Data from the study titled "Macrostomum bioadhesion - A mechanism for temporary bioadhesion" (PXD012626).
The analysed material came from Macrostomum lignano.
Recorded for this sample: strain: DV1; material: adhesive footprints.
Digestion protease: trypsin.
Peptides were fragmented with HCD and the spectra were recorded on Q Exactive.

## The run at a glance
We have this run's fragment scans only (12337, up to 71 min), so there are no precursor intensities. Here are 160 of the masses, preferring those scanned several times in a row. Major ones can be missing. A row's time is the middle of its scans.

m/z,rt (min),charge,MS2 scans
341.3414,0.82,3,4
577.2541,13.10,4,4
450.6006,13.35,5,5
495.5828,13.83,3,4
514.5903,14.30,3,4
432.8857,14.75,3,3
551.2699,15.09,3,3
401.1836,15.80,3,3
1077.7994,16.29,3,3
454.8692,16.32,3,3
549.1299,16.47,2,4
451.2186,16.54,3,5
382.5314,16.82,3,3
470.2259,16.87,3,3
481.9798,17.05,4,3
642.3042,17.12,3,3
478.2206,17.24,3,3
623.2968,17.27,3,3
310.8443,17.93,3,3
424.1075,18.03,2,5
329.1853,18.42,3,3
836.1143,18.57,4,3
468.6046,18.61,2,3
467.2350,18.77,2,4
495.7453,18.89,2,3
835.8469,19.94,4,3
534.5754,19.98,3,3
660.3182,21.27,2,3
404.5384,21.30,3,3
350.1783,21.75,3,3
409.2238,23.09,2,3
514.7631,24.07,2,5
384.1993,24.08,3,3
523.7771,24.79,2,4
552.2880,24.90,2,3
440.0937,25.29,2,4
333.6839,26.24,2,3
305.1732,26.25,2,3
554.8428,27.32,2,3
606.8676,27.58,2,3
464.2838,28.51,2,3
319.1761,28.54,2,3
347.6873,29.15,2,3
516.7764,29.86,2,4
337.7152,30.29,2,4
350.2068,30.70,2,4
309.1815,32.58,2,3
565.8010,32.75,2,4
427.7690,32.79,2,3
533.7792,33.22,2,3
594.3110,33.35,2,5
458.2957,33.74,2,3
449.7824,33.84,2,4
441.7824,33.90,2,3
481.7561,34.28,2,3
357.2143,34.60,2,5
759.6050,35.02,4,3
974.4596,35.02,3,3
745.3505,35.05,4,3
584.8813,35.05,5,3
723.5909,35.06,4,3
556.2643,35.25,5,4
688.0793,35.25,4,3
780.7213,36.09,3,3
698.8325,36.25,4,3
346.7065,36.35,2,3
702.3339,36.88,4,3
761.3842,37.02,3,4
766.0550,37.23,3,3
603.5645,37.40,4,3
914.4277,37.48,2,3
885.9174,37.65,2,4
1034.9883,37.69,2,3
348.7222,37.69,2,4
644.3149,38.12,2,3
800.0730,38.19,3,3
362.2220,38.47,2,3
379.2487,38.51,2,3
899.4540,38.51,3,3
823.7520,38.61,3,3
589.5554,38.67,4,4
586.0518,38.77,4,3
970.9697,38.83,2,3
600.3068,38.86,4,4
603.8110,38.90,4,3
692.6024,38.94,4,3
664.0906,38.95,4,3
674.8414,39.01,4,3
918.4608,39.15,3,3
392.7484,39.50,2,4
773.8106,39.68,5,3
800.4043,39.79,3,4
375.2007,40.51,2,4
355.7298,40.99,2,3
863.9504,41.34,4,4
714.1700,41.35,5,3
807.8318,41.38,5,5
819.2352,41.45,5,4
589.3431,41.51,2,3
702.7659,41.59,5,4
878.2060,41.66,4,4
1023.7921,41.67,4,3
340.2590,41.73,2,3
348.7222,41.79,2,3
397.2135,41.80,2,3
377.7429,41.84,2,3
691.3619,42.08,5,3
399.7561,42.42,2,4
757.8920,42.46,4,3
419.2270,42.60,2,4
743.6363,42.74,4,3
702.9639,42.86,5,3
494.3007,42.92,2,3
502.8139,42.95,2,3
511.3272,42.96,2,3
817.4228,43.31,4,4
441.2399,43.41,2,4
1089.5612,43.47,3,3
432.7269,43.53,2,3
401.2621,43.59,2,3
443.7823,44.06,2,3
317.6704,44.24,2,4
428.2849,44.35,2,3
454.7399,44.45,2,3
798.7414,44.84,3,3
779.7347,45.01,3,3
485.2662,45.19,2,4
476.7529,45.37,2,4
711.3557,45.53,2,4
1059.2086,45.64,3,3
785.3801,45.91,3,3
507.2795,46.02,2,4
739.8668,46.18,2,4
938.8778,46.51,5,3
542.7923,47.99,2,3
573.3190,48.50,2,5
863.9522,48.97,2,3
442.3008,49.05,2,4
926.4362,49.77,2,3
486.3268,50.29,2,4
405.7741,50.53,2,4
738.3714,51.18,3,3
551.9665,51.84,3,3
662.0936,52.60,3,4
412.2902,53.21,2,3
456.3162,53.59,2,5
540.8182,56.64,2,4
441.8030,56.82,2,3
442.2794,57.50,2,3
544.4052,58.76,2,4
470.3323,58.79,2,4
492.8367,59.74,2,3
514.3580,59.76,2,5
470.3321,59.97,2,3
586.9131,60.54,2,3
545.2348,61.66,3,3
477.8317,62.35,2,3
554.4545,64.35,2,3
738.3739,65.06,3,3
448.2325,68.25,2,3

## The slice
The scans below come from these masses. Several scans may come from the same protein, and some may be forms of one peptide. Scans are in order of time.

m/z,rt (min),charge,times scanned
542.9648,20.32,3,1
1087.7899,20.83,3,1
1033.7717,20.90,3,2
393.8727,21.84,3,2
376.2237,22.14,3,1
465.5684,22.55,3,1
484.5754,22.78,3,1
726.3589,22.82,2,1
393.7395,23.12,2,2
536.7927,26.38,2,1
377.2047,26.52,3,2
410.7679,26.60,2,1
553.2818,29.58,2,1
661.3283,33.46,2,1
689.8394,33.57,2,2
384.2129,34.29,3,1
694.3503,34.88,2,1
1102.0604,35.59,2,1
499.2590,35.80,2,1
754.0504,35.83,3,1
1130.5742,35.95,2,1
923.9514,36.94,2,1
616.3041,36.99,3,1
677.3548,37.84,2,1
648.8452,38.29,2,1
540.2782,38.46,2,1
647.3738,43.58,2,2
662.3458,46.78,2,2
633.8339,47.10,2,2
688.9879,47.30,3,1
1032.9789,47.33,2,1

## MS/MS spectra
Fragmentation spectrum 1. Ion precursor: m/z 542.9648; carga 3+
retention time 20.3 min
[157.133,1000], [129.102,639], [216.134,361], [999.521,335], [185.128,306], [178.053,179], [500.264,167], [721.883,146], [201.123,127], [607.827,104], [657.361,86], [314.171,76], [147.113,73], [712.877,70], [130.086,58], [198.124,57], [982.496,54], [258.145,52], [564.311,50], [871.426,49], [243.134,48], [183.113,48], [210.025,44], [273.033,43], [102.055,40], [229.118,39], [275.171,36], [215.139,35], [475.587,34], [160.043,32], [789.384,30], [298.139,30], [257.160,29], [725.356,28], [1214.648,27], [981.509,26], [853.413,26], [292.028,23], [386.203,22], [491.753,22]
Interpreted peaks: 147.113 = y1 | 275.171 = y2 | 789.384 = y6 | 999.521 = y8 | 564.311 = y9(2+) | 1214.648 = y10 | 607.827 = y10(2+) | 657.361 = y11(2+) | 721.883 = y12(2+) | 185.128 = b2 | 314.171 = b3 | 129.102 = y1-H2O | 130.086 = y1-NH3 | 257.160 = y2-H2O | 258.145 = y2-NH3 | 386.203 = y3-H2O | 981.509 = y8-H2O | 982.496 = y8-NH3 | 491.753 = y8-NH3(2+) | 712.877 = y12-H2O(2+) | 157.133 = a2 | 198.124 = SK-H2O internal | 201.123 = EV-CO internal | 215.139 = IE-CO internal | 216.134 = SK internal | 229.118 = EV internal | 243.134 = IE internal | 725.356 = PINRDE internal | 102.055 = immonium E
Putative peptide: AIEVSKPINRDEQK
Assignment confidence: 0.99

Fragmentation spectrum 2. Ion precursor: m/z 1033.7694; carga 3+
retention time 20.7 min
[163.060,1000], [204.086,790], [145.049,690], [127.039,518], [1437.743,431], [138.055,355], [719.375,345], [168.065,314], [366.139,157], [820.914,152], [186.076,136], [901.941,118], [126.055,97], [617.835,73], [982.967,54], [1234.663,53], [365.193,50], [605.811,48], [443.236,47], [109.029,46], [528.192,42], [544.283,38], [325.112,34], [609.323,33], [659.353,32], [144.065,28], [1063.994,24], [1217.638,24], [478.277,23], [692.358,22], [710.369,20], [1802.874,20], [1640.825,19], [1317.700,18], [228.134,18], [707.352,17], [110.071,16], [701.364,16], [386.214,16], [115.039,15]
Interpreted peaks: 386.214 = y3 | 443.236 = y4 | 544.283 = y5 | 228.134 = b2 | 365.193 = b3 | 478.277 = b4 | 138.055 = HexNAc fragment | 144.065 = HexNAc fragment | 168.065 = HexNAc-2H2O | 186.076 = HexNAc-H2O | 204.086 = HexNAc | 366.139 = HexHexNAc | 528.192 = Hex2HexNAc | 617.835 = Y0(2+) | 719.375 = Y1(2+) | 820.914 = Y2(2+) | 901.941 = Y3(2+) | 982.967 = Y4(2+) | 1063.994 = Y5(2+) | 1234.663 = Y0 | 1437.743 = Y1 | 1640.825 = Y2 | 1802.874 = Y3 | 110.071 = immonium H
Putative peptide: VQHLN(HexNAc2Hex9)VTGPNR
Assignment confidence: 0.90

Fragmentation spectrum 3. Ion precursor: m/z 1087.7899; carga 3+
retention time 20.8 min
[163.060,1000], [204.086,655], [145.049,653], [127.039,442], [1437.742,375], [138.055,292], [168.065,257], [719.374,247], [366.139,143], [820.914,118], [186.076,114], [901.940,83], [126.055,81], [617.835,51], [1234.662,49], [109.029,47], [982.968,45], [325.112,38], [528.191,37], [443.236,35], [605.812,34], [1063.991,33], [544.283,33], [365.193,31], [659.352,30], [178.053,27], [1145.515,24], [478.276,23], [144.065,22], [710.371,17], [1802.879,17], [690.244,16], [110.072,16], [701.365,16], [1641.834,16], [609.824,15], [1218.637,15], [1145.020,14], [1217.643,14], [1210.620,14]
Interpreted peaks: 443.236 = y4 | 544.283 = y5 | 365.193 = b3 | 478.276 = b4 | 138.055 = HexNAc fragment | 144.065 = HexNAc fragment | 168.065 = HexNAc-2H2O | 186.076 = HexNAc-H2O | 204.086 = HexNAc | 366.139 = HexHexNAc | 528.191 = Hex2HexNAc | 617.835 = Y0(2+) | 719.374 = Y1(2+) | 820.914 = Y2(2+) | 901.940 = Y3(2+) | 982.968 = Y4(2+) | 1063.991 = Y5(2+) | 1234.662 = Y0 | 1437.742 = Y1 | 1802.879 = Y3 | 110.072 = immonium H
Putative peptide: VQHLN(HexNAc2Hex10)VTGPNR
Assignment confidence: 0.90

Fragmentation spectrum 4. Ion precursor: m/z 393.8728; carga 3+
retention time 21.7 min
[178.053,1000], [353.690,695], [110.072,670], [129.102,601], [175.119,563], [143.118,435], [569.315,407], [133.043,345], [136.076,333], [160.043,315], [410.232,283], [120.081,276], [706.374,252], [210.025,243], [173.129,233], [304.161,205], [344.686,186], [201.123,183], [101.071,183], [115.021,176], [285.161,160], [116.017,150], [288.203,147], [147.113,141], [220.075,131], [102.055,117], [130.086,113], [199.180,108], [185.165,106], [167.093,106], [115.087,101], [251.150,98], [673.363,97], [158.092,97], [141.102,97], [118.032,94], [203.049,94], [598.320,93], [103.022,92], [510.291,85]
Interpreted peaks: 175.119 = y1 | 288.203 = y2 | 569.315 = y4 | 285.161 = y4(2+) | 706.374 = y5 | 353.690 = y5(2+) | 410.232 = y6(2+) | 510.291 = y8(2+) | 158.092 = y1-NH3 | 344.686 = y5-H2O(2+) | 133.043 = a1 | 220.075 = a2 | 173.129 = SL-CO internal | 201.123 = SL internal | 251.150 = LH internal | 110.072 = immonium H
Putative peptide: C(cam)SLLHSH(cam)IR
Assignment confidence: 0.75
Alternatives: something unlisted, probability 0.25

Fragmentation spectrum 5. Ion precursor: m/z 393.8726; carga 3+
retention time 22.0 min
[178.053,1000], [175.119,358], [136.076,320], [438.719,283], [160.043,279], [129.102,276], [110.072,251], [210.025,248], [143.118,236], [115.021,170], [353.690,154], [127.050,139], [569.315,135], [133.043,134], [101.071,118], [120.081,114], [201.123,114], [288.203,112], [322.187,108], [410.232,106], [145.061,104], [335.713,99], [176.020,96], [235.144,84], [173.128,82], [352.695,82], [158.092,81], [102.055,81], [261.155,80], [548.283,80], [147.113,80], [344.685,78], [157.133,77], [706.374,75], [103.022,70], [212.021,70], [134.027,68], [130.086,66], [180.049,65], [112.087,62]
Interpreted peaks: 175.119 = y1 | 288.203 = y2 | 569.315 = y4 | 706.374 = y5 | 353.690 = y5(2+) | 410.232 = y6(2+) | 158.092 = y1-NH3 | 344.685 = y5-H2O(2+) | 133.043 = a1 | 110.072 = immonium H | 112.087 = immonium R-NH3
Putative peptide: C(cam)SLLHSH(cam)IR
Assignment confidence: 0.70
Alternatives: something unlisted, probability 0.30

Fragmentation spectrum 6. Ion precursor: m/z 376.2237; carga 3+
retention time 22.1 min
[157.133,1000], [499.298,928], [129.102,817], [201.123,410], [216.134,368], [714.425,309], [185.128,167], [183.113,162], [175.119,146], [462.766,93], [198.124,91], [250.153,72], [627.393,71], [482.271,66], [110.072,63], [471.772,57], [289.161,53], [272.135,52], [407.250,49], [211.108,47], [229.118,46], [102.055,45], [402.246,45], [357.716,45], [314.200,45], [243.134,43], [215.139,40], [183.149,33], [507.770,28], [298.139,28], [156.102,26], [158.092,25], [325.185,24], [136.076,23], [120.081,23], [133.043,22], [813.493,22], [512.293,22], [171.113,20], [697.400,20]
Relative to scan 1, this peptide measures about 500.22 Da lighter. Recurring here: scan 1's b2. Moved by the same mass, divided by the ion's charge: that scan's y6 to 289.161 (y2 here), y8 to 499.298 (y4 here), y9(2+) to 314.200 (y5(2+) here), y10 to 714.425 (y6 here), y10(2+) to 357.716 (y6(2+) here).
Interpreted peaks: 175.119 = y1 | 289.161 = y2 | 402.246 = y3 | 499.298 = y4 | 250.153 = y4(2+) | 627.393 = y5 | 314.200 = y5(2+) | 714.425 = y6 | 357.716 = y6(2+) | 813.493 = y7 | 407.250 = y7(2+) | 471.772 = y8(2+) | 185.128 = b2 | 158.092 = y1-NH3 | 272.135 = y2-NH3 | 482.271 = y4-NH3 | 697.400 = y6-NH3 | 462.766 = y8-H2O(2+) | 157.133 = a2 | 198.124 = SK-H2O internal | 201.123 = EV-CO internal | 211.108 = EV-H2O internal | 215.139 = IE-CO internal | 216.134 = SK internal | 229.118 = EV internal | 243.134 = IE internal | 325.185 = PIN internal | 102.055 = immonium E
Putative peptide: AIEVSKPINR
Assignment confidence: 0.99

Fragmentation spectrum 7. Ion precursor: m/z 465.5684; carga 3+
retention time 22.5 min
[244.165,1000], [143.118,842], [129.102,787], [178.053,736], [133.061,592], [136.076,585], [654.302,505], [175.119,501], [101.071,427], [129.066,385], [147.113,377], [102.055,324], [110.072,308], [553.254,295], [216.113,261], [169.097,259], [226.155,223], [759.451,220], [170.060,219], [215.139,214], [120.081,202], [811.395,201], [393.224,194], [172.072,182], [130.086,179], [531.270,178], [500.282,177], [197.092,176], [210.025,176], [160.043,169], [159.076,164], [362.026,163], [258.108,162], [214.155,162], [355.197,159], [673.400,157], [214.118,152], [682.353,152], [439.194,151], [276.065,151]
Interpreted peaks: 147.113 = y1 | 244.165 = y2 | 682.353 = y6 | 811.395 = y7 | 214.118 = b2 | 129.102 = y1-H2O | 130.086 = y1-NH3 | 226.155 = y2-H2O | 355.197 = y3-H2O | 197.092 = b2-NH3 | 258.108 = GAE internal | 439.194 = EHTA internal | 102.055 = immonium E | 110.072 = immonium H
Putative peptide: VNGAEIEHTAEPK
Assignment confidence: 0.90

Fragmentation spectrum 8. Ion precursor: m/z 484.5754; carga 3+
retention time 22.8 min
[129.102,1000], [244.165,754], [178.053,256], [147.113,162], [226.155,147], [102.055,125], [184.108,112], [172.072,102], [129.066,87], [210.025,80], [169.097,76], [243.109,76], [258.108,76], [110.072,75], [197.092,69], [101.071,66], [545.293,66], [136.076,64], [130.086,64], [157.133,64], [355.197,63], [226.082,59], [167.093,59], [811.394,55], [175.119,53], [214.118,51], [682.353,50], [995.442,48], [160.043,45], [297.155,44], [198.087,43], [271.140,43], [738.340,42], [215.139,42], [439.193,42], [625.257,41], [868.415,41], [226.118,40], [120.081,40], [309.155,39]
Interpreted peaks: 147.113 = y1 | 244.165 = y2 | 545.293 = y5 | 682.353 = y6 | 811.394 = y7 | 214.118 = b2 | 271.140 = b3 | 129.102 = y1-H2O | 130.086 = y1-NH3 | 226.155 = y2-H2O | 355.197 = y3-H2O | 197.092 = b2-NH3 | 243.109 = NGA internal | 439.193 = EHTA internal | 102.055 = immonium E | 110.072 = immonium H
Putative peptide: VNGAE(cam)IEHTAEPK
Assignment confidence: 0.25
Alternatives: VNGAEIE(cam)HTAEPK, probability 0.25; (cam)-VNGAEIEHTAEPK, probability 0.10; VNGAEIEH(cam)TAEPK, probability 0.10; something unlisted, probability 0.30

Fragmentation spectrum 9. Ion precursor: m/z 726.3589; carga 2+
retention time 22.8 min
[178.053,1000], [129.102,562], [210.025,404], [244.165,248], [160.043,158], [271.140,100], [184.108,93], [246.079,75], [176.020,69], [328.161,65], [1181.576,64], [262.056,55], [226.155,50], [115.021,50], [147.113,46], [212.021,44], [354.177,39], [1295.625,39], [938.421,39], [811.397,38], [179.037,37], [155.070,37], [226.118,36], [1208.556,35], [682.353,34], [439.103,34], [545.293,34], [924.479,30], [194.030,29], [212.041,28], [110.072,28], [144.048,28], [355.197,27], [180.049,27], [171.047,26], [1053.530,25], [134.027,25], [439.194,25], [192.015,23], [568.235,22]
Relative to scan 7, the neutral mass is about 57.02 Da heavier. Recurring here: that scan's y1, y2, y6 and y7. Moved by the same mass: scan 7's b2 to 271.140.
Interpreted peaks: 147.113 = y1 | 244.165 = y2 | 545.293 = y5 | 682.353 = y6 | 811.397 = y7 | 924.479 = y8 | 1053.530 = y9 | 1181.576 = y11 | 1295.625 = y12 | 271.140 = b2 | 328.161 = b3 | 1208.556 = b11 | 226.155 = y2-H2O | 355.197 = y3-H2O | 129.102 = a1 | 439.194 = EHTA internal | 110.072 = immonium H
Putative peptide: (cam)-VNGAEIEHTAEPK
Assignment confidence: 0.90

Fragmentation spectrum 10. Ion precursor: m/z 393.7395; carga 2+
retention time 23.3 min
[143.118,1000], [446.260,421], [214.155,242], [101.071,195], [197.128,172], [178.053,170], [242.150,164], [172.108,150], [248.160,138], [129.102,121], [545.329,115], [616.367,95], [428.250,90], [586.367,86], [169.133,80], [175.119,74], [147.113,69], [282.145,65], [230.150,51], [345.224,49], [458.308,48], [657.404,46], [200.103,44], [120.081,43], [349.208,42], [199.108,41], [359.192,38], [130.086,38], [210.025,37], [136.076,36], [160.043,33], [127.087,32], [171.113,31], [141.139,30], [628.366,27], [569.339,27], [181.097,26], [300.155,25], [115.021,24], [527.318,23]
Interpreted peaks: 147.113 = y1 | 248.160 = y2 | 349.208 = y3 | 446.260 = y4 | 545.329 = y5 | 616.367 = y6 | 171.113 = b1 | 242.150 = b2 | 129.102 = y1-H2O | 130.086 = y1-NH3 | 230.150 = y2-H2O | 428.250 = y4-H2O | 527.318 = y5-H2O | 143.118 = a1 | 214.155 = a2 | 169.133 = VP-CO internal | 181.097 = PT-H2O internal | 197.128 = VP internal | 199.108 = PT internal | 282.145 = PTT-H2O internal | 300.155 = PTT internal
Putative peptide: (cam)-LAVPTTK
Assignment confidence: 0.90

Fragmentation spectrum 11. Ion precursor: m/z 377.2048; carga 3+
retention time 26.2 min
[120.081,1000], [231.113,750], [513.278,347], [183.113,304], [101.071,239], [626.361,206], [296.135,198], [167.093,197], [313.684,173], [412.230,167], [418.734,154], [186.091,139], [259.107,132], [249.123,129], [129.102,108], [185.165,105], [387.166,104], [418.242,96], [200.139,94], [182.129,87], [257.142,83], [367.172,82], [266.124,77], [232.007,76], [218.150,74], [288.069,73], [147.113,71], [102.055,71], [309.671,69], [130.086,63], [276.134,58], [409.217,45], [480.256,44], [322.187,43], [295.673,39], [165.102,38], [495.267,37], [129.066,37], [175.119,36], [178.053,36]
Interpreted peaks: 147.113 = y1 | 218.150 = y2 | 412.230 = y3 | 513.278 = y4 | 257.142 = y4(2+) | 626.361 = y5 | 313.684 = y5(2+) | 129.102 = y1-H2O | 130.086 = y1-NH3 | 200.139 = y2-H2O | 495.267 = y4-H2O | 418.242 = y7-H2O(2+) | 418.734 = y7-NH3(2+) | 259.107 = b2-H2O | 387.166 = b3-H2O | 102.055 = a1 | 249.123 = a2 | 266.124 = H(cam)A internal | 276.134 = FQ internal | 296.135 = TH(cam) internal | 367.172 = TH(cam)A internal | 409.217 = LTH(cam) internal | 480.256 = LTH(cam)A internal | 101.071 = immonium Q | 120.081 = immonium F
Putative peptide: EFQVLTH(cam)AK
Assignment confidence: 0.90

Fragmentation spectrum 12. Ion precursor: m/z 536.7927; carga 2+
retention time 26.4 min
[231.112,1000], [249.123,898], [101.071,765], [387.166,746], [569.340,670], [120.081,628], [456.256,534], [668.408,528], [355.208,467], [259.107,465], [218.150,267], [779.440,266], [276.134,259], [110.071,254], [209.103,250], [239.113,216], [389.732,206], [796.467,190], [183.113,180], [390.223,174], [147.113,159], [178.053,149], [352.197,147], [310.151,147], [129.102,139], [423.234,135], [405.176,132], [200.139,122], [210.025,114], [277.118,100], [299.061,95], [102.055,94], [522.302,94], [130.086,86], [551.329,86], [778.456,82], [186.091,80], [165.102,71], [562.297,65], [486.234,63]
Compared with scan 11, this peptide measures about 57.02 Da lighter. Shared peaks include that scan's y1 and y2. Shifted by that mass: scan 11's y3 to 355.208, y4 to 456.256, y5 to 569.340.
Interpreted peaks: 147.113 = y1 | 218.150 = y2 | 355.208 = y3 | 456.256 = y4 | 569.340 = y5 | 668.408 = y6 | 796.467 = y7 | 277.118 = b2 | 405.176 = b3 | 129.102 = y1-H2O | 130.086 = y1-NH3 | 200.139 = y2-H2O | 551.329 = y5-H2O | 778.456 = y7-H2O | 779.440 = y7-NH3 | 389.732 = y7-H2O(2+) | 390.223 = y7-NH3(2+) | 259.107 = b2-H2O | 387.166 = b3-H2O | 486.234 = b4-H2O | 102.055 = a1 | 249.123 = a2 | 209.103 = HA internal | 239.113 = TH internal | 276.134 = FQ internal | 310.151 = THA internal | 352.197 = LTH internal | 423.234 = LTHA internal | 101.071 = immonium Q | 110.071 = immonium H | 120.081 = immonium F
Putative peptide: EFQVLTHAK
Assignment confidence: 0.99

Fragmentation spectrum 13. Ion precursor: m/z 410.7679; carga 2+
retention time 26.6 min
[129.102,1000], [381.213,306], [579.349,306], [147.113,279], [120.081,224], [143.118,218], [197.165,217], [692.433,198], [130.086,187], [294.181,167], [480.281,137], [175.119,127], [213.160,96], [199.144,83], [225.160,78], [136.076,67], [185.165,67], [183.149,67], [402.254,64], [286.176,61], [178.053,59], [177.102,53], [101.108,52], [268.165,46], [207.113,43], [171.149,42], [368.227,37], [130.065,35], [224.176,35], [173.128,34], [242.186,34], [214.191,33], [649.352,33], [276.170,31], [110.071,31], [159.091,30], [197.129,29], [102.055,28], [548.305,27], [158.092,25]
Interpreted peaks: 147.113 = y1 | 294.181 = y2 | 381.213 = y3 | 480.281 = y4 | 579.349 = y5 | 692.433 = y6 | 242.186 = b2 | 129.102 = y1-H2O | 130.086 = y1-NH3 | 276.170 = y2-H2O | 224.176 = b2-H2O | 225.160 = b2-NH3 | 101.108 = a1 | 214.191 = a2 | 402.254 = prec-NH3(2+) | 171.149 = VV-CO internal | 185.165 = IV-CO internal | 199.144 = VV internal | 213.160 = IV internal | 268.165 = VVS-H2O internal | 286.176 = VVS internal | 120.081 = immonium F
Putative peptide: KIVVSFK
Assignment confidence: 0.99

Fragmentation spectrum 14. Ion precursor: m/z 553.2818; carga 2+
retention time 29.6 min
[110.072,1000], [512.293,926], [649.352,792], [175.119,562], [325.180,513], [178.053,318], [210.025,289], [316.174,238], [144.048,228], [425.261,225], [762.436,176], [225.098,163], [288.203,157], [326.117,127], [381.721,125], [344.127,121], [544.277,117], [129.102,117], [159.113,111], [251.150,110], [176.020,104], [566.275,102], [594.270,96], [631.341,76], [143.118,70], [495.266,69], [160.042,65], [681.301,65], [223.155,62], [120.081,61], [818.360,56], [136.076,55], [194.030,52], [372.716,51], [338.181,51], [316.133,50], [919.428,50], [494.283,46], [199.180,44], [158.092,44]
Interpreted peaks: 175.119 = y1 | 288.203 = y2 | 425.261 = y3 | 512.293 = y4 | 649.352 = y5 | 325.180 = y5(2+) | 762.436 = y6 | 381.721 = y6(2+) | 344.127 = b3 | 594.270 = b5 | 681.301 = b6 | 818.360 = b7 | 158.092 = y1-NH3 | 494.283 = y4-H2O | 495.266 = y4-NH3 | 631.341 = y5-H2O | 316.174 = y5-H2O(2+) | 372.716 = y6-H2O(2+) | 326.117 = b3-H2O | 316.133 = a3 | 566.275 = a5 | 544.277 = prec-H2O(2+) | 223.155 = LH-CO internal | 225.098 = HS internal | 251.150 = LH internal | 338.181 = LHS internal | 110.072 = immonium H
Putative peptide: C(pyrocam)SLLHSHIR
Assignment confidence: 0.70
Alternatives: something unlisted, probability 0.30

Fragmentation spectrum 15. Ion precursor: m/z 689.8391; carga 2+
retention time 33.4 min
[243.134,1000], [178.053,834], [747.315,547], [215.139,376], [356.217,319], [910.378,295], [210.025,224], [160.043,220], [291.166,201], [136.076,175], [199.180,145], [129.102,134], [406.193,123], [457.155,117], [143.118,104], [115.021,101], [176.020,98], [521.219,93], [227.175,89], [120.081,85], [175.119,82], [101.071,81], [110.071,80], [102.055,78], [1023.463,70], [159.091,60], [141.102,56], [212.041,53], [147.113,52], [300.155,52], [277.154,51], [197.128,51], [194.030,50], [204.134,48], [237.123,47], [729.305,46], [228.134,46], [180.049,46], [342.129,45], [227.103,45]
Interpreted peaks: 147.113 = y1 | 406.193 = y3 | 521.219 = y4 | 747.315 = y6 | 910.378 = y7 | 1023.463 = y8 | 243.134 = b2 | 356.217 = b3 | 129.102 = y1-H2O | 729.305 = y6-H2O | 215.139 = a2 | 199.180 = II-CO internal | 227.103 = PE internal | 227.175 = II internal | 277.154 = IY internal | 342.129 = PED internal | 102.055 = immonium E | 136.076 = immonium Y
Putative peptide: LEIIYPEDD(cam)SK
Assignment confidence: 0.20
Alternatives: LEIIYPEDDSK(cam), probability 0.15; something unlisted, probability 0.65

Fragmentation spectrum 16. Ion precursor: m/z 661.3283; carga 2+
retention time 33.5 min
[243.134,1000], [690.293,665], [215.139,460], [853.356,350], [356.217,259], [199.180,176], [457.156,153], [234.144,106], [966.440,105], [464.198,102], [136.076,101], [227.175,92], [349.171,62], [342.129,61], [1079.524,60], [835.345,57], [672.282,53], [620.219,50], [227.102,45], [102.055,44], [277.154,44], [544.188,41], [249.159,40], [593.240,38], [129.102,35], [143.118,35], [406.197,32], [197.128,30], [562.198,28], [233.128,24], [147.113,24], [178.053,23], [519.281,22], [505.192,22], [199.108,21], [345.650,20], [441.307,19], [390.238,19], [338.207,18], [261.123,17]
Interpreted peaks: 147.113 = y1 | 234.144 = y2 | 349.171 = y3 | 464.198 = y4 | 593.240 = y5 | 690.293 = y6 | 345.650 = y6(2+) | 853.356 = y7 | 966.440 = y8 | 1079.524 = y9 | 243.134 = b2 | 356.217 = b3 | 129.102 = y1-H2O | 672.282 = y6-H2O | 835.345 = y7-H2O | 338.207 = b3-H2O | 215.139 = a2 | 199.108 = PE-CO internal | 199.180 = II-CO internal | 227.102 = PE internal | 227.175 = II internal | 233.128 = YP-CO internal | 249.159 = IY-CO internal | 261.123 = YP internal | 277.154 = IY internal | 342.129 = PED internal | 390.238 = IIY internal | 457.156 = PEDD internal | 505.192 = YPED internal | 519.281 = EIIY internal | 544.188 = PEDDS internal | 102.055 = immonium E | 136.076 = immonium Y
Putative peptide: LEIIYPEDDSK
Assignment confidence: 0.99

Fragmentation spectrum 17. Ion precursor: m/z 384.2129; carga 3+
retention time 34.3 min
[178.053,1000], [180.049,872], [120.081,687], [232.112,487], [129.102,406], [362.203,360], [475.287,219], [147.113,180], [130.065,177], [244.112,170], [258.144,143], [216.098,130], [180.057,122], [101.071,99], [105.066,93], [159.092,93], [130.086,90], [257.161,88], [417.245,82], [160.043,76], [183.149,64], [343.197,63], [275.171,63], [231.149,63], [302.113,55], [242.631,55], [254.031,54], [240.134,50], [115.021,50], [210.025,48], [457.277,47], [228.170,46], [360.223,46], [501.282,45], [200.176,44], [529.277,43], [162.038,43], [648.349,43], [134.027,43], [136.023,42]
Interpreted peaks: 147.113 = y1 | 275.171 = y2 | 362.203 = y3 | 475.287 = y4 | 228.170 = b2 | 343.197 = b3 | 529.277 = b4 | 129.102 = y1-H2O | 130.086 = y1-NH3 | 257.161 = y2-H2O | 258.144 = y2-NH3 | 457.277 = y4-H2O | 200.176 = a2 | 501.282 = a4 | 101.071 = immonium Q | 120.081 = immonium F | 159.092 = immonium W
Putative peptide: KVDWFLSQK
Assignment confidence: 0.99

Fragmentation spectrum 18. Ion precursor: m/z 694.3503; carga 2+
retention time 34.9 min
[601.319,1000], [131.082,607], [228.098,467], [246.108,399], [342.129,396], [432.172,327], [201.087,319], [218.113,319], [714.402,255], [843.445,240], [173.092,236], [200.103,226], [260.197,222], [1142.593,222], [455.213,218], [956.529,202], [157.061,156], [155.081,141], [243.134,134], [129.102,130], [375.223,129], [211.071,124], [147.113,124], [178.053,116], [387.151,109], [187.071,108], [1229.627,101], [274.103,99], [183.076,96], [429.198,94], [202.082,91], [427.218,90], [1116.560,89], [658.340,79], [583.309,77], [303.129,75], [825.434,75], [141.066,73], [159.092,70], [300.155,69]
Interpreted peaks: 147.113 = y1 | 260.197 = y2 | 375.223 = y3 | 601.319 = y5 | 714.402 = y6 | 843.445 = y7 | 956.529 = y8 | 1142.593 = y10 | 1229.627 = y11 | 246.108 = b2 | 303.129 = b3 | 432.172 = b4 | 129.102 = y1-H2O | 583.309 = y5-H2O | 825.434 = y7-H2O | 228.098 = b2-H2O | 131.082 = a1 | 218.113 = a2 | 187.071 = GE internal | 243.134 = EI internal | 274.103 = SGE internal | 300.155 = GEI internal | 342.129 = PED internal | 429.198 = GEIE internal | 455.213 = LPED internal
Putative peptide: (cam)-TSGEIELPEDLK
Assignment confidence: 0.85
Alternatives: something unlisted, probability 0.15

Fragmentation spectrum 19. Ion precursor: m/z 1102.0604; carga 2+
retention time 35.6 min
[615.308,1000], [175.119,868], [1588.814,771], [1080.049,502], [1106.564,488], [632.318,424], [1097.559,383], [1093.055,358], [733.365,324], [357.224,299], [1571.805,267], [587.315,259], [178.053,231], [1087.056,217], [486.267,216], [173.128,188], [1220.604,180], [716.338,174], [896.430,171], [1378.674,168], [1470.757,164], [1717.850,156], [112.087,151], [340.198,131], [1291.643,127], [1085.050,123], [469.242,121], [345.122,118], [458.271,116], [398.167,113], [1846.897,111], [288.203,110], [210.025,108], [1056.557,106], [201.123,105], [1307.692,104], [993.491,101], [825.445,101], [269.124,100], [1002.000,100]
Interpreted peaks: 175.119 = y1 | 288.203 = y2 | 632.318 = y5 | 733.365 = y6 | 896.430 = y7 | 1106.564 = y9 | 1220.604 = y10 | 1291.643 = y11 | 1378.674 = y12 | 1588.814 = y14 | 1717.850 = y15 | 1846.897 = y16 | 1002.000 = y17(2+) | 201.123 = b2 | 357.224 = b3 | 486.267 = b4 | 615.308 = b5 | 825.445 = b7 | 1097.559 = b10 | 1307.692 = b12 | 1470.757 = b13 | 1571.805 = b14 | 716.338 = y6-NH3 | 993.491 = y17-NH3(2+) | 340.198 = b3-NH3 | 469.242 = b4-NH3 | 173.128 = a2 | 458.271 = a4 | 587.315 = a5 | 1093.055 = prec-H2O(2+) | 345.122 = PSC(cam) internal | 112.087 = immonium R-NH3
Putative peptide: SIREEPLSANPLYTPSC(cam)LR
Assignment confidence: 0.99

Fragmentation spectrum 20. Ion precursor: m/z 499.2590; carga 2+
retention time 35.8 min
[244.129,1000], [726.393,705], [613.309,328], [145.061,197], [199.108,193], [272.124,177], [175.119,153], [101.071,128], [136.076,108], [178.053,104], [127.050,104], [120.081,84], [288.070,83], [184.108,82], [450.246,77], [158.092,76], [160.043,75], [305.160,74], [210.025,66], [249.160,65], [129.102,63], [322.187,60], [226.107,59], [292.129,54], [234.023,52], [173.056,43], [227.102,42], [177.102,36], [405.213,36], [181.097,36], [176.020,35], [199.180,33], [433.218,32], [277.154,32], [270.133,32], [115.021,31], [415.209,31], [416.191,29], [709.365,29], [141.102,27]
Interpreted peaks: 175.119 = y1 | 322.187 = y2 | 450.246 = y3 | 613.309 = y4 | 726.393 = y5 | 173.056 = b1 | 272.124 = b2 | 158.092 = y1-NH3 | 305.160 = y2-NH3 | 433.218 = y3-NH3 | 709.365 = y5-NH3 | 145.061 = a1 | 244.129 = a2 | 249.160 = LY-CO internal | 277.154 = LY internal | 292.129 = YQ internal | 405.213 = LYQ internal | 101.071 = immonium Q | 120.081 = immonium F | 136.076 = immonium Y
Putative peptide: (cam)-DVLYQFR
Assignment confidence: 0.85
Alternatives: D(cam)VLYQFR, probability 0.05

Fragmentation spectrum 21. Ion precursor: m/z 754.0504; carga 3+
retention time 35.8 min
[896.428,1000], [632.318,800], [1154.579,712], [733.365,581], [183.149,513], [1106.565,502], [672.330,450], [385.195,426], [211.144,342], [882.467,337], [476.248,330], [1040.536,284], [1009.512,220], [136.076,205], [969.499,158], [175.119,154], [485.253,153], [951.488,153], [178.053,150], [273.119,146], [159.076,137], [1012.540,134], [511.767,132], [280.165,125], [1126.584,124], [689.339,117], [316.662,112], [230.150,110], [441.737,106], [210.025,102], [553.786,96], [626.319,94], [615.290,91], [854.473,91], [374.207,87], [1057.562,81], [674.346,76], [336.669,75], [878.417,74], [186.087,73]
Relative to scan 19, this peptide measures about 57.02 Da heavier. Recurring here: scan 19's y1, y5, y6, y7 and y9. Shifted by that mass: that scan's b5 to 672.330, b7 to 882.467, b10 to 1154.579.
Interpreted peaks: 175.119 = y1 | 632.318 = y5 | 316.662 = y5(2+) | 733.365 = y6 | 896.428 = y7 | 1009.512 = y8 | 1106.565 = y9 | 553.786 = y9(2+) | 672.330 = b5 | 336.669 = b5(2+) | 385.195 = b6(2+) | 882.467 = b7 | 441.737 = b7(2+) | 969.499 = b8 | 485.253 = b8(2+) | 1040.536 = b9 | 1154.579 = b10 | 626.319 = b11(2+) | 615.290 = y5-NH3 | 878.417 = y7-H2O | 951.488 = b8-H2O | 476.248 = b8-H2O(2+) | 511.767 = b9-H2O(2+) | 674.346 = b12-NH3(2+) | 230.150 = a2 | 854.473 = a7 | 1012.540 = a9 | 1126.584 = a10 | 159.076 = SA internal | 183.149 = PL-CO internal | 186.087 = AN internal | 211.144 = PL internal | 273.119 = SAN internal | 374.207 = PLY internal | 136.076 = immonium Y
Putative peptide: (cam)-SIREEPLSANPLYTPSC(cam)LR
Assignment confidence: 0.60
Alternatives: something unlisted, probability 0.40

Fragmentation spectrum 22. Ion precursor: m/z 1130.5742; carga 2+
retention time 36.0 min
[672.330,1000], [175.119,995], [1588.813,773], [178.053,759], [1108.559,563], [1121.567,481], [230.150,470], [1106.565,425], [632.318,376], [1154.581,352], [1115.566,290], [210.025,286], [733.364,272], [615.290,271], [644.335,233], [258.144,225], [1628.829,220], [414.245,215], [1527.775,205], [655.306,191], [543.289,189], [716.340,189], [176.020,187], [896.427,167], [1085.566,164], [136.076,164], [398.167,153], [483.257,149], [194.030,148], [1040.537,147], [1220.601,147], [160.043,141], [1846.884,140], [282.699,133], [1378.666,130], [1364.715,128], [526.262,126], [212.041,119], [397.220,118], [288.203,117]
Relative to scan 19, the neutral mass is about 57.03 Da heavier. Recurring here: scan 19's y5, y6, y7, y9, y10, y12, y14 and y16. Shifted by that mass: that scan's b2 to 258.144, b3 to 414.245, b4 to 543.289, b5 to 672.330, b10 to 1154.581.
Interpreted peaks: 175.119 = y1 | 288.203 = y2 | 632.318 = y5 | 733.364 = y6 | 896.427 = y7 | 1106.565 = y9 | 1220.601 = y10 | 1378.666 = y12 | 1588.813 = y14 | 1846.884 = y16 | 258.144 = b2 | 414.245 = b3 | 543.289 = b4 | 672.330 = b5 | 1040.537 = b9 | 1154.581 = b10 | 1364.715 = b12 | 1527.775 = b13 | 1628.829 = b14 | 615.290 = y5-NH3 | 716.340 = y6-NH3 | 397.220 = b3-NH3 | 526.262 = b4-NH3 | 655.306 = b5-NH3 | 230.150 = a2 | 644.335 = a5 | 1121.567 = prec-H2O(2+) | 483.257 = PLSAN internal | 136.076 = immonium Y
Putative peptide: (cam)-SIREEPLSANPLYTPSC(cam)LR
Assignment confidence: 0.75
Alternatives: something unlisted, probability 0.25

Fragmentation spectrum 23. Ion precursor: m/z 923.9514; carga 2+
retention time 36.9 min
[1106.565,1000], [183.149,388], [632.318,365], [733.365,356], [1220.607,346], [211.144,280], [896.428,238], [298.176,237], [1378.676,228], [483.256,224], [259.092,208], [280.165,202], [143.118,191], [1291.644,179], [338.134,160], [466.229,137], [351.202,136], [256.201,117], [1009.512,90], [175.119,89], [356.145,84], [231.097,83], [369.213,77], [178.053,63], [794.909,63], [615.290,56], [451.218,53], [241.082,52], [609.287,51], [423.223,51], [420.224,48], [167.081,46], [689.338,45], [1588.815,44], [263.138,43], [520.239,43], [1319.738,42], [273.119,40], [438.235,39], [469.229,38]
Compared with scan 19, the neutral mass is about 356.22 Da lighter. The peaks in common include that scan's y5, y6, y7, y9, y10, y11, y12 and y14. Moved by the same mass: scan 19's b5 to 259.092 (b2 here), b7 to 469.229 (b4 here).
Interpreted peaks: 175.119 = y1 | 632.318 = y5 | 733.365 = y6 | 896.428 = y7 | 1009.512 = y8 | 1106.565 = y9 | 1220.607 = y10 | 1291.644 = y11 | 1378.676 = y12 | 1588.815 = y14 | 794.909 = y14(2+) | 259.092 = b2 | 356.145 = b3 | 469.229 = b4 | 615.290 = y5-NH3 | 241.082 = b2-H2O | 338.134 = b3-H2O | 451.218 = b4-H2O | 609.287 = b6-H2O | 231.097 = a2 | 183.149 = PL-CO internal | 211.144 = PL internal | 273.119 = SAN internal | 280.165 = PLS-H2O internal | 298.176 = PLS internal | 369.213 = PLSA internal | 483.256 = PLSAN internal
Putative peptide: EEPLSANPLYTPSC(cam)LR
Assignment confidence: 0.99

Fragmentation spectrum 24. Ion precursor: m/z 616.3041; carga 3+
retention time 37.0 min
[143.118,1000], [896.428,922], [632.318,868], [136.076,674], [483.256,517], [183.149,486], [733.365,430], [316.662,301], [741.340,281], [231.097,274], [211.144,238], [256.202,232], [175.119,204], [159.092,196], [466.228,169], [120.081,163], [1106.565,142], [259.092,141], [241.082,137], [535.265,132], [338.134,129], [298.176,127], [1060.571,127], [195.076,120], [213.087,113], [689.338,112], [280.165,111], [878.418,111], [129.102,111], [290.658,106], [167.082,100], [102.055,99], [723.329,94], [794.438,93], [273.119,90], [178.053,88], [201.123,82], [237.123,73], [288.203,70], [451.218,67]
Same neutral mass as scan 23, at another charge and at about the same time. The peaks in common include that scan's b2, y1, y5, y6, y7 and y9.
Interpreted peaks: 175.119 = y1 | 288.203 = y2 | 535.265 = y4 | 632.318 = y5 | 316.662 = y5(2+) | 733.365 = y6 | 896.428 = y7 | 1106.565 = y9 | 259.092 = b2 | 741.340 = b7 | 878.418 = y7-H2O | 241.082 = b2-H2O | 338.134 = b3-H2O | 451.218 = b4-H2O | 723.329 = b7-H2O | 102.055 = a1 | 231.097 = a2 | 183.149 = PL-CO internal | 201.123 = LS internal | 211.144 = PL internal | 273.119 = SAN internal | 280.165 = PLS-H2O internal | 298.176 = PLS internal | 483.256 = PLSAN internal | 136.076 = immonium Y
Putative peptide: EEPLSANPLYTPSC(cam)LR
Assignment confidence: 0.99

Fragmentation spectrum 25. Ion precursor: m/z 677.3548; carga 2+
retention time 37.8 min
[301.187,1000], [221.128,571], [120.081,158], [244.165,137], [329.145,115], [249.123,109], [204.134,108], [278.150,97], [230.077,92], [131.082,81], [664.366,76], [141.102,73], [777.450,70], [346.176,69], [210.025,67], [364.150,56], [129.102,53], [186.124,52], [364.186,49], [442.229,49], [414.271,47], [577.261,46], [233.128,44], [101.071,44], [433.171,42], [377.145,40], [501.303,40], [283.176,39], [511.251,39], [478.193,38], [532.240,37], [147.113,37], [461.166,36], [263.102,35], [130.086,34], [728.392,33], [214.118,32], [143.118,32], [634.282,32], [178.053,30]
Interpreted peaks: no ion series assigned
Putative peptide: none found

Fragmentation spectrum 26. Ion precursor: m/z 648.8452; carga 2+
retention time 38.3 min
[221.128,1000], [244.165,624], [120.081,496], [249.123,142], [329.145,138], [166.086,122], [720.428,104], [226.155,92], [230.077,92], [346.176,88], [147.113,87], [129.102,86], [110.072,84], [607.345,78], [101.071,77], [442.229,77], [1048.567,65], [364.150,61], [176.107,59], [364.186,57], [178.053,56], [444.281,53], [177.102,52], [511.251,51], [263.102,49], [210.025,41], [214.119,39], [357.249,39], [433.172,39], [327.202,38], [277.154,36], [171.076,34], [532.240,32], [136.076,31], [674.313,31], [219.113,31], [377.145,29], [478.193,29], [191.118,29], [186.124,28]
Interpreted peaks: 147.113 = y1 | 244.165 = y2 | 357.249 = y3 | 444.281 = y4 | 607.345 = y5 | 720.428 = y6 | 1048.567 = y9 | 249.123 = b2 | 364.150 = b3 | 478.193 = b4 | 129.102 = y1-H2O | 226.155 = y2-H2O | 221.128 = a2 | 186.124 = NV-CO internal | 214.119 = NV internal | 230.077 = DN internal | 263.102 = FD internal | 277.154 = IY internal | 327.202 = NVI internal | 329.145 = DNV internal | 346.176 = IYS-H2O internal | 364.186 = IYS internal | 377.145 = FDN internal | 442.229 = DNVI internal | 120.081 = immonium F | 136.076 = immonium Y
Putative peptide: TFDNVIYSIPK
Assignment confidence: 0.99

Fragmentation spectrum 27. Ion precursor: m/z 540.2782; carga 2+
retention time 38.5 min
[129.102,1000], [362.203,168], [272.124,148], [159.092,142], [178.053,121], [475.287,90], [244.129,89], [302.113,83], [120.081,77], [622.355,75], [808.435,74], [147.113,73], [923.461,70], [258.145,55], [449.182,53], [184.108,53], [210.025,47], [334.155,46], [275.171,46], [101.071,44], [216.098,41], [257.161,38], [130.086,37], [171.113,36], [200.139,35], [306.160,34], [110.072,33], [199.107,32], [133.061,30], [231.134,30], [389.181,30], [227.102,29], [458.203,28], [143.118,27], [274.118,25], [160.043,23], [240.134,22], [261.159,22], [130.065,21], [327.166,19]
Compared with scan 17, the neutral mass is about 71.08 Da lighter. The peaks in common include scan 17's y1, y2, y3 and y4. Moved by the same mass: that scan's b3 to 272.124 (b2 here), b4 to 458.203 (b3 here).
Interpreted peaks: 147.113 = y1 | 275.171 = y2 | 362.203 = y3 | 475.287 = y4 | 622.355 = y5 | 808.435 = y6 | 923.461 = y7 | 272.124 = b2 | 458.203 = b3 | 130.086 = y1-NH3 | 257.161 = y2-H2O | 258.145 = y2-NH3 | 129.102 = a1 | 244.129 = a2 | 216.098 = SQ internal | 261.159 = FL internal | 274.118 = DW-CO internal | 302.113 = DW internal | 306.160 = WF-CO internal | 334.155 = WF internal | 449.182 = DWF internal | 101.071 = immonium Q | 120.081 = immonium F | 159.092 = immonium W
Putative peptide: (cam)-VDWFLSQK
Assignment confidence: 0.85
Alternatives: something unlisted, probability 0.15

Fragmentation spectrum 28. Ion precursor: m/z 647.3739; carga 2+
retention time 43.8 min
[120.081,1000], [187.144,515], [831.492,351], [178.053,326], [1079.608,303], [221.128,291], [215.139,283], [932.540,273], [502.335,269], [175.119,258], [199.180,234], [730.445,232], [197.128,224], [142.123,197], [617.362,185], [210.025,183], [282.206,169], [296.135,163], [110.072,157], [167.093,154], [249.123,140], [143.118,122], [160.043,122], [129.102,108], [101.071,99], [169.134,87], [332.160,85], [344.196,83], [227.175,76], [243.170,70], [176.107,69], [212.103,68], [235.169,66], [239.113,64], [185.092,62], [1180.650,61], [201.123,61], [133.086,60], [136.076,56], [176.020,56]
Interpreted peaks: 175.119 = y1 | 502.335 = y4 | 617.362 = y5 | 730.445 = y6 | 831.492 = y7 | 932.540 = y8 | 1079.608 = y9 | 1180.650 = y10 | 215.139 = b2 | 197.128 = b2-H2O | 344.196 = b3-H2O | 187.144 = a2 | 199.180 = II-CO internal | 221.128 = TF-CO internal | 227.175 = II internal | 249.123 = TF internal | 120.081 = immonium F
Putative peptide: LTFTTLDTIIR
Assignment confidence: 0.99

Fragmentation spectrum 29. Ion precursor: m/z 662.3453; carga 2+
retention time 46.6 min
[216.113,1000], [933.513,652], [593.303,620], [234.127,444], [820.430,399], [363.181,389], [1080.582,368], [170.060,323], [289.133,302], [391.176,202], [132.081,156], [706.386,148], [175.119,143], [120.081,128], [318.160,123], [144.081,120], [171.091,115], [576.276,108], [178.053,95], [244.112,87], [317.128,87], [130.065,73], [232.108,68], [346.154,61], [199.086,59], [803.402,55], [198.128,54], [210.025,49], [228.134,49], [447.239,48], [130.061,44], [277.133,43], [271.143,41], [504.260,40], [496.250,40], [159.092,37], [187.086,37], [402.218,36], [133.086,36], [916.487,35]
Interpreted peaks: 175.119 = y1 | 496.250 = y4 | 593.303 = y5 | 706.386 = y6 | 820.430 = y7 | 933.513 = y8 | 1080.582 = y9 | 391.176 = b2 | 504.260 = b3 | 576.276 = y5-NH3 | 803.402 = y7-NH3 | 916.487 = y8-NH3 | 216.113 = a1 | 363.181 = a2 | 228.134 = LN internal | 120.081 = immonium F | 159.092 = immonium W
Putative peptide: (cam)-WFLNLPSSFR
Assignment confidence: 0.90

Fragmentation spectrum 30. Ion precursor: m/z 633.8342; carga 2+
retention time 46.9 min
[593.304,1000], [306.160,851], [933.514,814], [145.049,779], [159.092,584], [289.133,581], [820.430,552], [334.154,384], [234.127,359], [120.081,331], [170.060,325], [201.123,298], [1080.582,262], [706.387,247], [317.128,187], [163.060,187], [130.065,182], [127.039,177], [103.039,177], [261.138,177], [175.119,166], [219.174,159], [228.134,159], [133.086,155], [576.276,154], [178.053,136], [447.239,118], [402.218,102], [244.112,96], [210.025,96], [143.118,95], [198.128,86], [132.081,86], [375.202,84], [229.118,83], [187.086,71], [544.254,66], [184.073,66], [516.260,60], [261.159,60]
Against scan 29, the neutral mass is about 57.02 Da lighter. Recurring here: that scan's y1, y5, y6, y7, y8 and y9. Shifted by that mass: that scan's b2 to 334.154, b3 to 447.239.
Interpreted peaks: 175.119 = y1 | 593.304 = y5 | 706.387 = y6 | 820.430 = y7 | 933.514 = y8 | 1080.582 = y9 | 334.154 = b2 | 447.239 = b3 | 576.276 = y5-NH3 | 544.254 = b4-NH3 | 306.160 = a2 | 228.134 = LN internal | 261.159 = FL internal | 375.202 = FLN internal | 120.081 = immonium F | 159.092 = immonium W
Putative peptide: WFLNLPSSFR
Assignment confidence: 0.99

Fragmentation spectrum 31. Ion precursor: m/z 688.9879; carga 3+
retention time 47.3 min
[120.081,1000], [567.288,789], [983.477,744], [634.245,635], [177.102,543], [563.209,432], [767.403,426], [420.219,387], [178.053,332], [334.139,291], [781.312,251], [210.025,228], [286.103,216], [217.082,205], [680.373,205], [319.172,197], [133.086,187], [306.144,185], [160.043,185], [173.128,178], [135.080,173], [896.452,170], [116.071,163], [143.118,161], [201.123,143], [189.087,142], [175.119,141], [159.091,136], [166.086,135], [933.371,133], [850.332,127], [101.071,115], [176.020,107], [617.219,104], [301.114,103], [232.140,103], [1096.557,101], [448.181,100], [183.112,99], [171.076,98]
Interpreted peaks: 175.119 = y1 | 232.140 = y2 | 319.172 = y3 | 420.219 = y4 | 567.288 = y5 | 680.373 = y6 | 767.403 = y7 | 896.452 = y8 | 983.477 = y9 | 1096.557 = y10 | 334.139 = b2 | 448.181 = b3 | 563.209 = b4 | 634.245 = b5 | 781.312 = b6 | 617.219 = b5-NH3 | 850.332 = b7-H2O | 177.102 = a1 | 306.144 = a2 | 171.076 = ST-H2O internal | 173.128 = IS-CO internal | 183.112 = IS-H2O internal | 189.087 = ST internal | 201.123 = IS internal | 217.082 = SE internal | 301.114 = NDA internal | 120.081 = immonium F
Putative peptide: (cam)-FENDAFSTISESLFTSGR
Assignment confidence: 0.75
Alternatives: something unlisted, probability 0.25

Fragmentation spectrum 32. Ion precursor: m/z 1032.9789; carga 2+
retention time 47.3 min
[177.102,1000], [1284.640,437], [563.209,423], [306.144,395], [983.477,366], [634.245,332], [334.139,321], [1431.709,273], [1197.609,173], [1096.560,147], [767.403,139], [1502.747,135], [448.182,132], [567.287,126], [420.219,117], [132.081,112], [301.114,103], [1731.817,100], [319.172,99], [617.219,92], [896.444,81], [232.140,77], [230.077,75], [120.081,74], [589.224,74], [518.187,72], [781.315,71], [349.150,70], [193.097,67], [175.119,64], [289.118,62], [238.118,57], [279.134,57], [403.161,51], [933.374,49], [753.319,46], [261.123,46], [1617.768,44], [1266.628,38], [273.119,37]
Interpreted peaks: 175.119 = y1 | 232.140 = y2 | 319.172 = y3 | 420.219 = y4 | 567.287 = y5 | 767.403 = y7 | 896.444 = y8 | 983.477 = y9 | 1096.560 = y10 | 1197.609 = y11 | 1284.640 = y12 | 1431.709 = y13 | 1502.747 = y14 | 1617.768 = y15 | 1731.817 = y16 | 334.139 = b2 | 448.182 = b3 | 563.209 = b4 | 634.245 = b5 | 781.315 = b6 | 1266.628 = y12-H2O | 617.219 = b5-NH3 | 177.102 = a1 | 306.144 = a2 | 753.319 = a6 | 230.077 = ND internal | 301.114 = NDA internal | 120.081 = immonium F
Putative peptide: (cam)-FENDAFSTISESLFTSGR
Assignment confidence: 0.70
Alternatives: something unlisted, probability 0.30

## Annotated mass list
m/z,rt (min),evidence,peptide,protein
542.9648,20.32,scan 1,AIEVSKPINRDEQK,Vitellogenin domain-containing protein (A0A1I8JCU4)
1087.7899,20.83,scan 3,VQHLN(HexNAc2Hex10)VTGPNR,Vitellogenin domain-containing protein (A0A1I8JCU4)
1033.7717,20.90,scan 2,VQHLN(HexNAc2Hex9)VTGPNR,Vitellogenin domain-containing protein (A0A1I8JCU4)
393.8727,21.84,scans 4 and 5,C(cam)SLLHSH(cam)IR (uncertain),"Vitellogenin domain-containing protein (A0A1I8JCU4), if the peptide is right"
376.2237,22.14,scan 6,AIEVSKPINR,Vitellogenin domain-containing protein (A0A1I8JCU4)
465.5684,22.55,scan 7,VNGAEIEHTAEPK,Vitellogenin domain-containing protein (A0A1I8JCU4)
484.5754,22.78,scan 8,VNGAE(cam)IEHTAEPK (only a guess),"Vitellogenin domain-containing protein (A0A1I8JCU4), if the peptide is right"
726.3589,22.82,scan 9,(cam)-VNGAEIEHTAEPK,Vitellogenin domain-containing protein (A0A1I8JCU4)
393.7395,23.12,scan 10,(cam)-LAVPTTK,Vitellogenin domain-containing protein (A0A1I8JCU4)
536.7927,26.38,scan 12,EFQVLTHAK,Vitellogenin domain-containing protein (A0A1I8JCU4)
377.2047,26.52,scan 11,EFQVLTH(cam)AK,Vitellogenin domain-containing protein (A0A1I8JCU4)
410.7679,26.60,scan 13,KIVVSFK,Vitellogenin domain-containing protein (A0A1I8JCU4)
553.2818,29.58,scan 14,C(pyrocam)SLLHSHIR (uncertain),"Vitellogenin domain-containing protein (A0A1I8JCU4), if the peptide is right"
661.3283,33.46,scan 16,LEIIYPEDDSK,Vitellogenin domain-containing protein (A0A1I8JCU4)
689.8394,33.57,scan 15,LEIIYPEDD(cam)SK (only a guess),"Vitellogenin domain-containing protein (A0A1I8JCU4), if the peptide is right"
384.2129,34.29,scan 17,KVDWFLSQK,Vitellogenin domain-containing protein (A0A1I8JCU4)
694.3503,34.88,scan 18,(cam)-TSGEIELPEDLK,Vitellogenin domain-containing protein (A0A1I8JCU4)
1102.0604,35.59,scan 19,SIREEPLSANPLYTPSC(cam)LR,Vitellogenin domain-containing protein (A0A1I8JCU4)
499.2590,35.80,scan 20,(cam)-DVLYQFR (site uncertain),Vitellogenin domain-containing protein (A0A1I8JCU4)
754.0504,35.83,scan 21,(cam)-SIREEPLSANPLYTPSC(cam)LR (uncertain),"Vitellogenin domain-containing protein (A0A1I8JCU4), if the peptide is right"
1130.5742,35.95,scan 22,(cam)-SIREEPLSANPLYTPSC(cam)LR (uncertain),"Vitellogenin domain-containing protein (A0A1I8JCU4), if the peptide is right"
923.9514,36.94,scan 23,EEPLSANPLYTPSC(cam)LR,Vitellogenin domain-containing protein (A0A1I8JCU4)
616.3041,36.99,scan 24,EEPLSANPLYTPSC(cam)LR,Vitellogenin domain-containing protein (A0A1I8JCU4)
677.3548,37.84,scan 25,unknown,-
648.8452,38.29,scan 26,TFDNVIYSIPK,Vitellogenin domain-containing protein (A0A1I8JCU4)
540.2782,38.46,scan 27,(cam)-VDWFLSQK,Vitellogenin domain-containing protein (A0A1I8JCU4)
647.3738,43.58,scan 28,LTFTTLDTIIR,Vitellogenin domain-containing protein (A0A1I8JCU4)
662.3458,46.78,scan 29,(cam)-WFLNLPSSFR,Vitellogenin domain-containing protein (A0A1I8JCU4)
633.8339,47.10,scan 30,WFLNLPSSFR,Vitellogenin domain-containing protein (A0A1I8JCU4)
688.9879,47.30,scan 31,(cam)-FENDAFSTISESLFTSGR (uncertain),"Vitellogenin domain-containing protein (A0A1I8JCU4), if the peptide is right"
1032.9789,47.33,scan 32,(cam)-FENDAFSTISESLFTSGR (uncertain),"Vitellogenin domain-containing protein (A0A1I8JCU4), if the peptide is right"

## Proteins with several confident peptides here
- Scans 1, 2, 3, 6, 7, 9, 10, 11, 12, 13, 16, 17, 18, 19, 20, 23, 24, 26, 27, 28, 29 and 30: 17 peptides of Vitellogenin domain-containing protein (A0A1I8JCU4). These scans cover residues 995-1001, 1011-1024, 1048-1058, 1133-1143, 1192-1201, 1209-1220, 1296-1314, 1332-1340, 1386-1396, 1442-1452, 1476-1484, 1503-1516 and 1521-1533 of its 2081 residues. Scans 4, 5, 8, 14, 15, 21, 22, 31 and 32 may belong here too.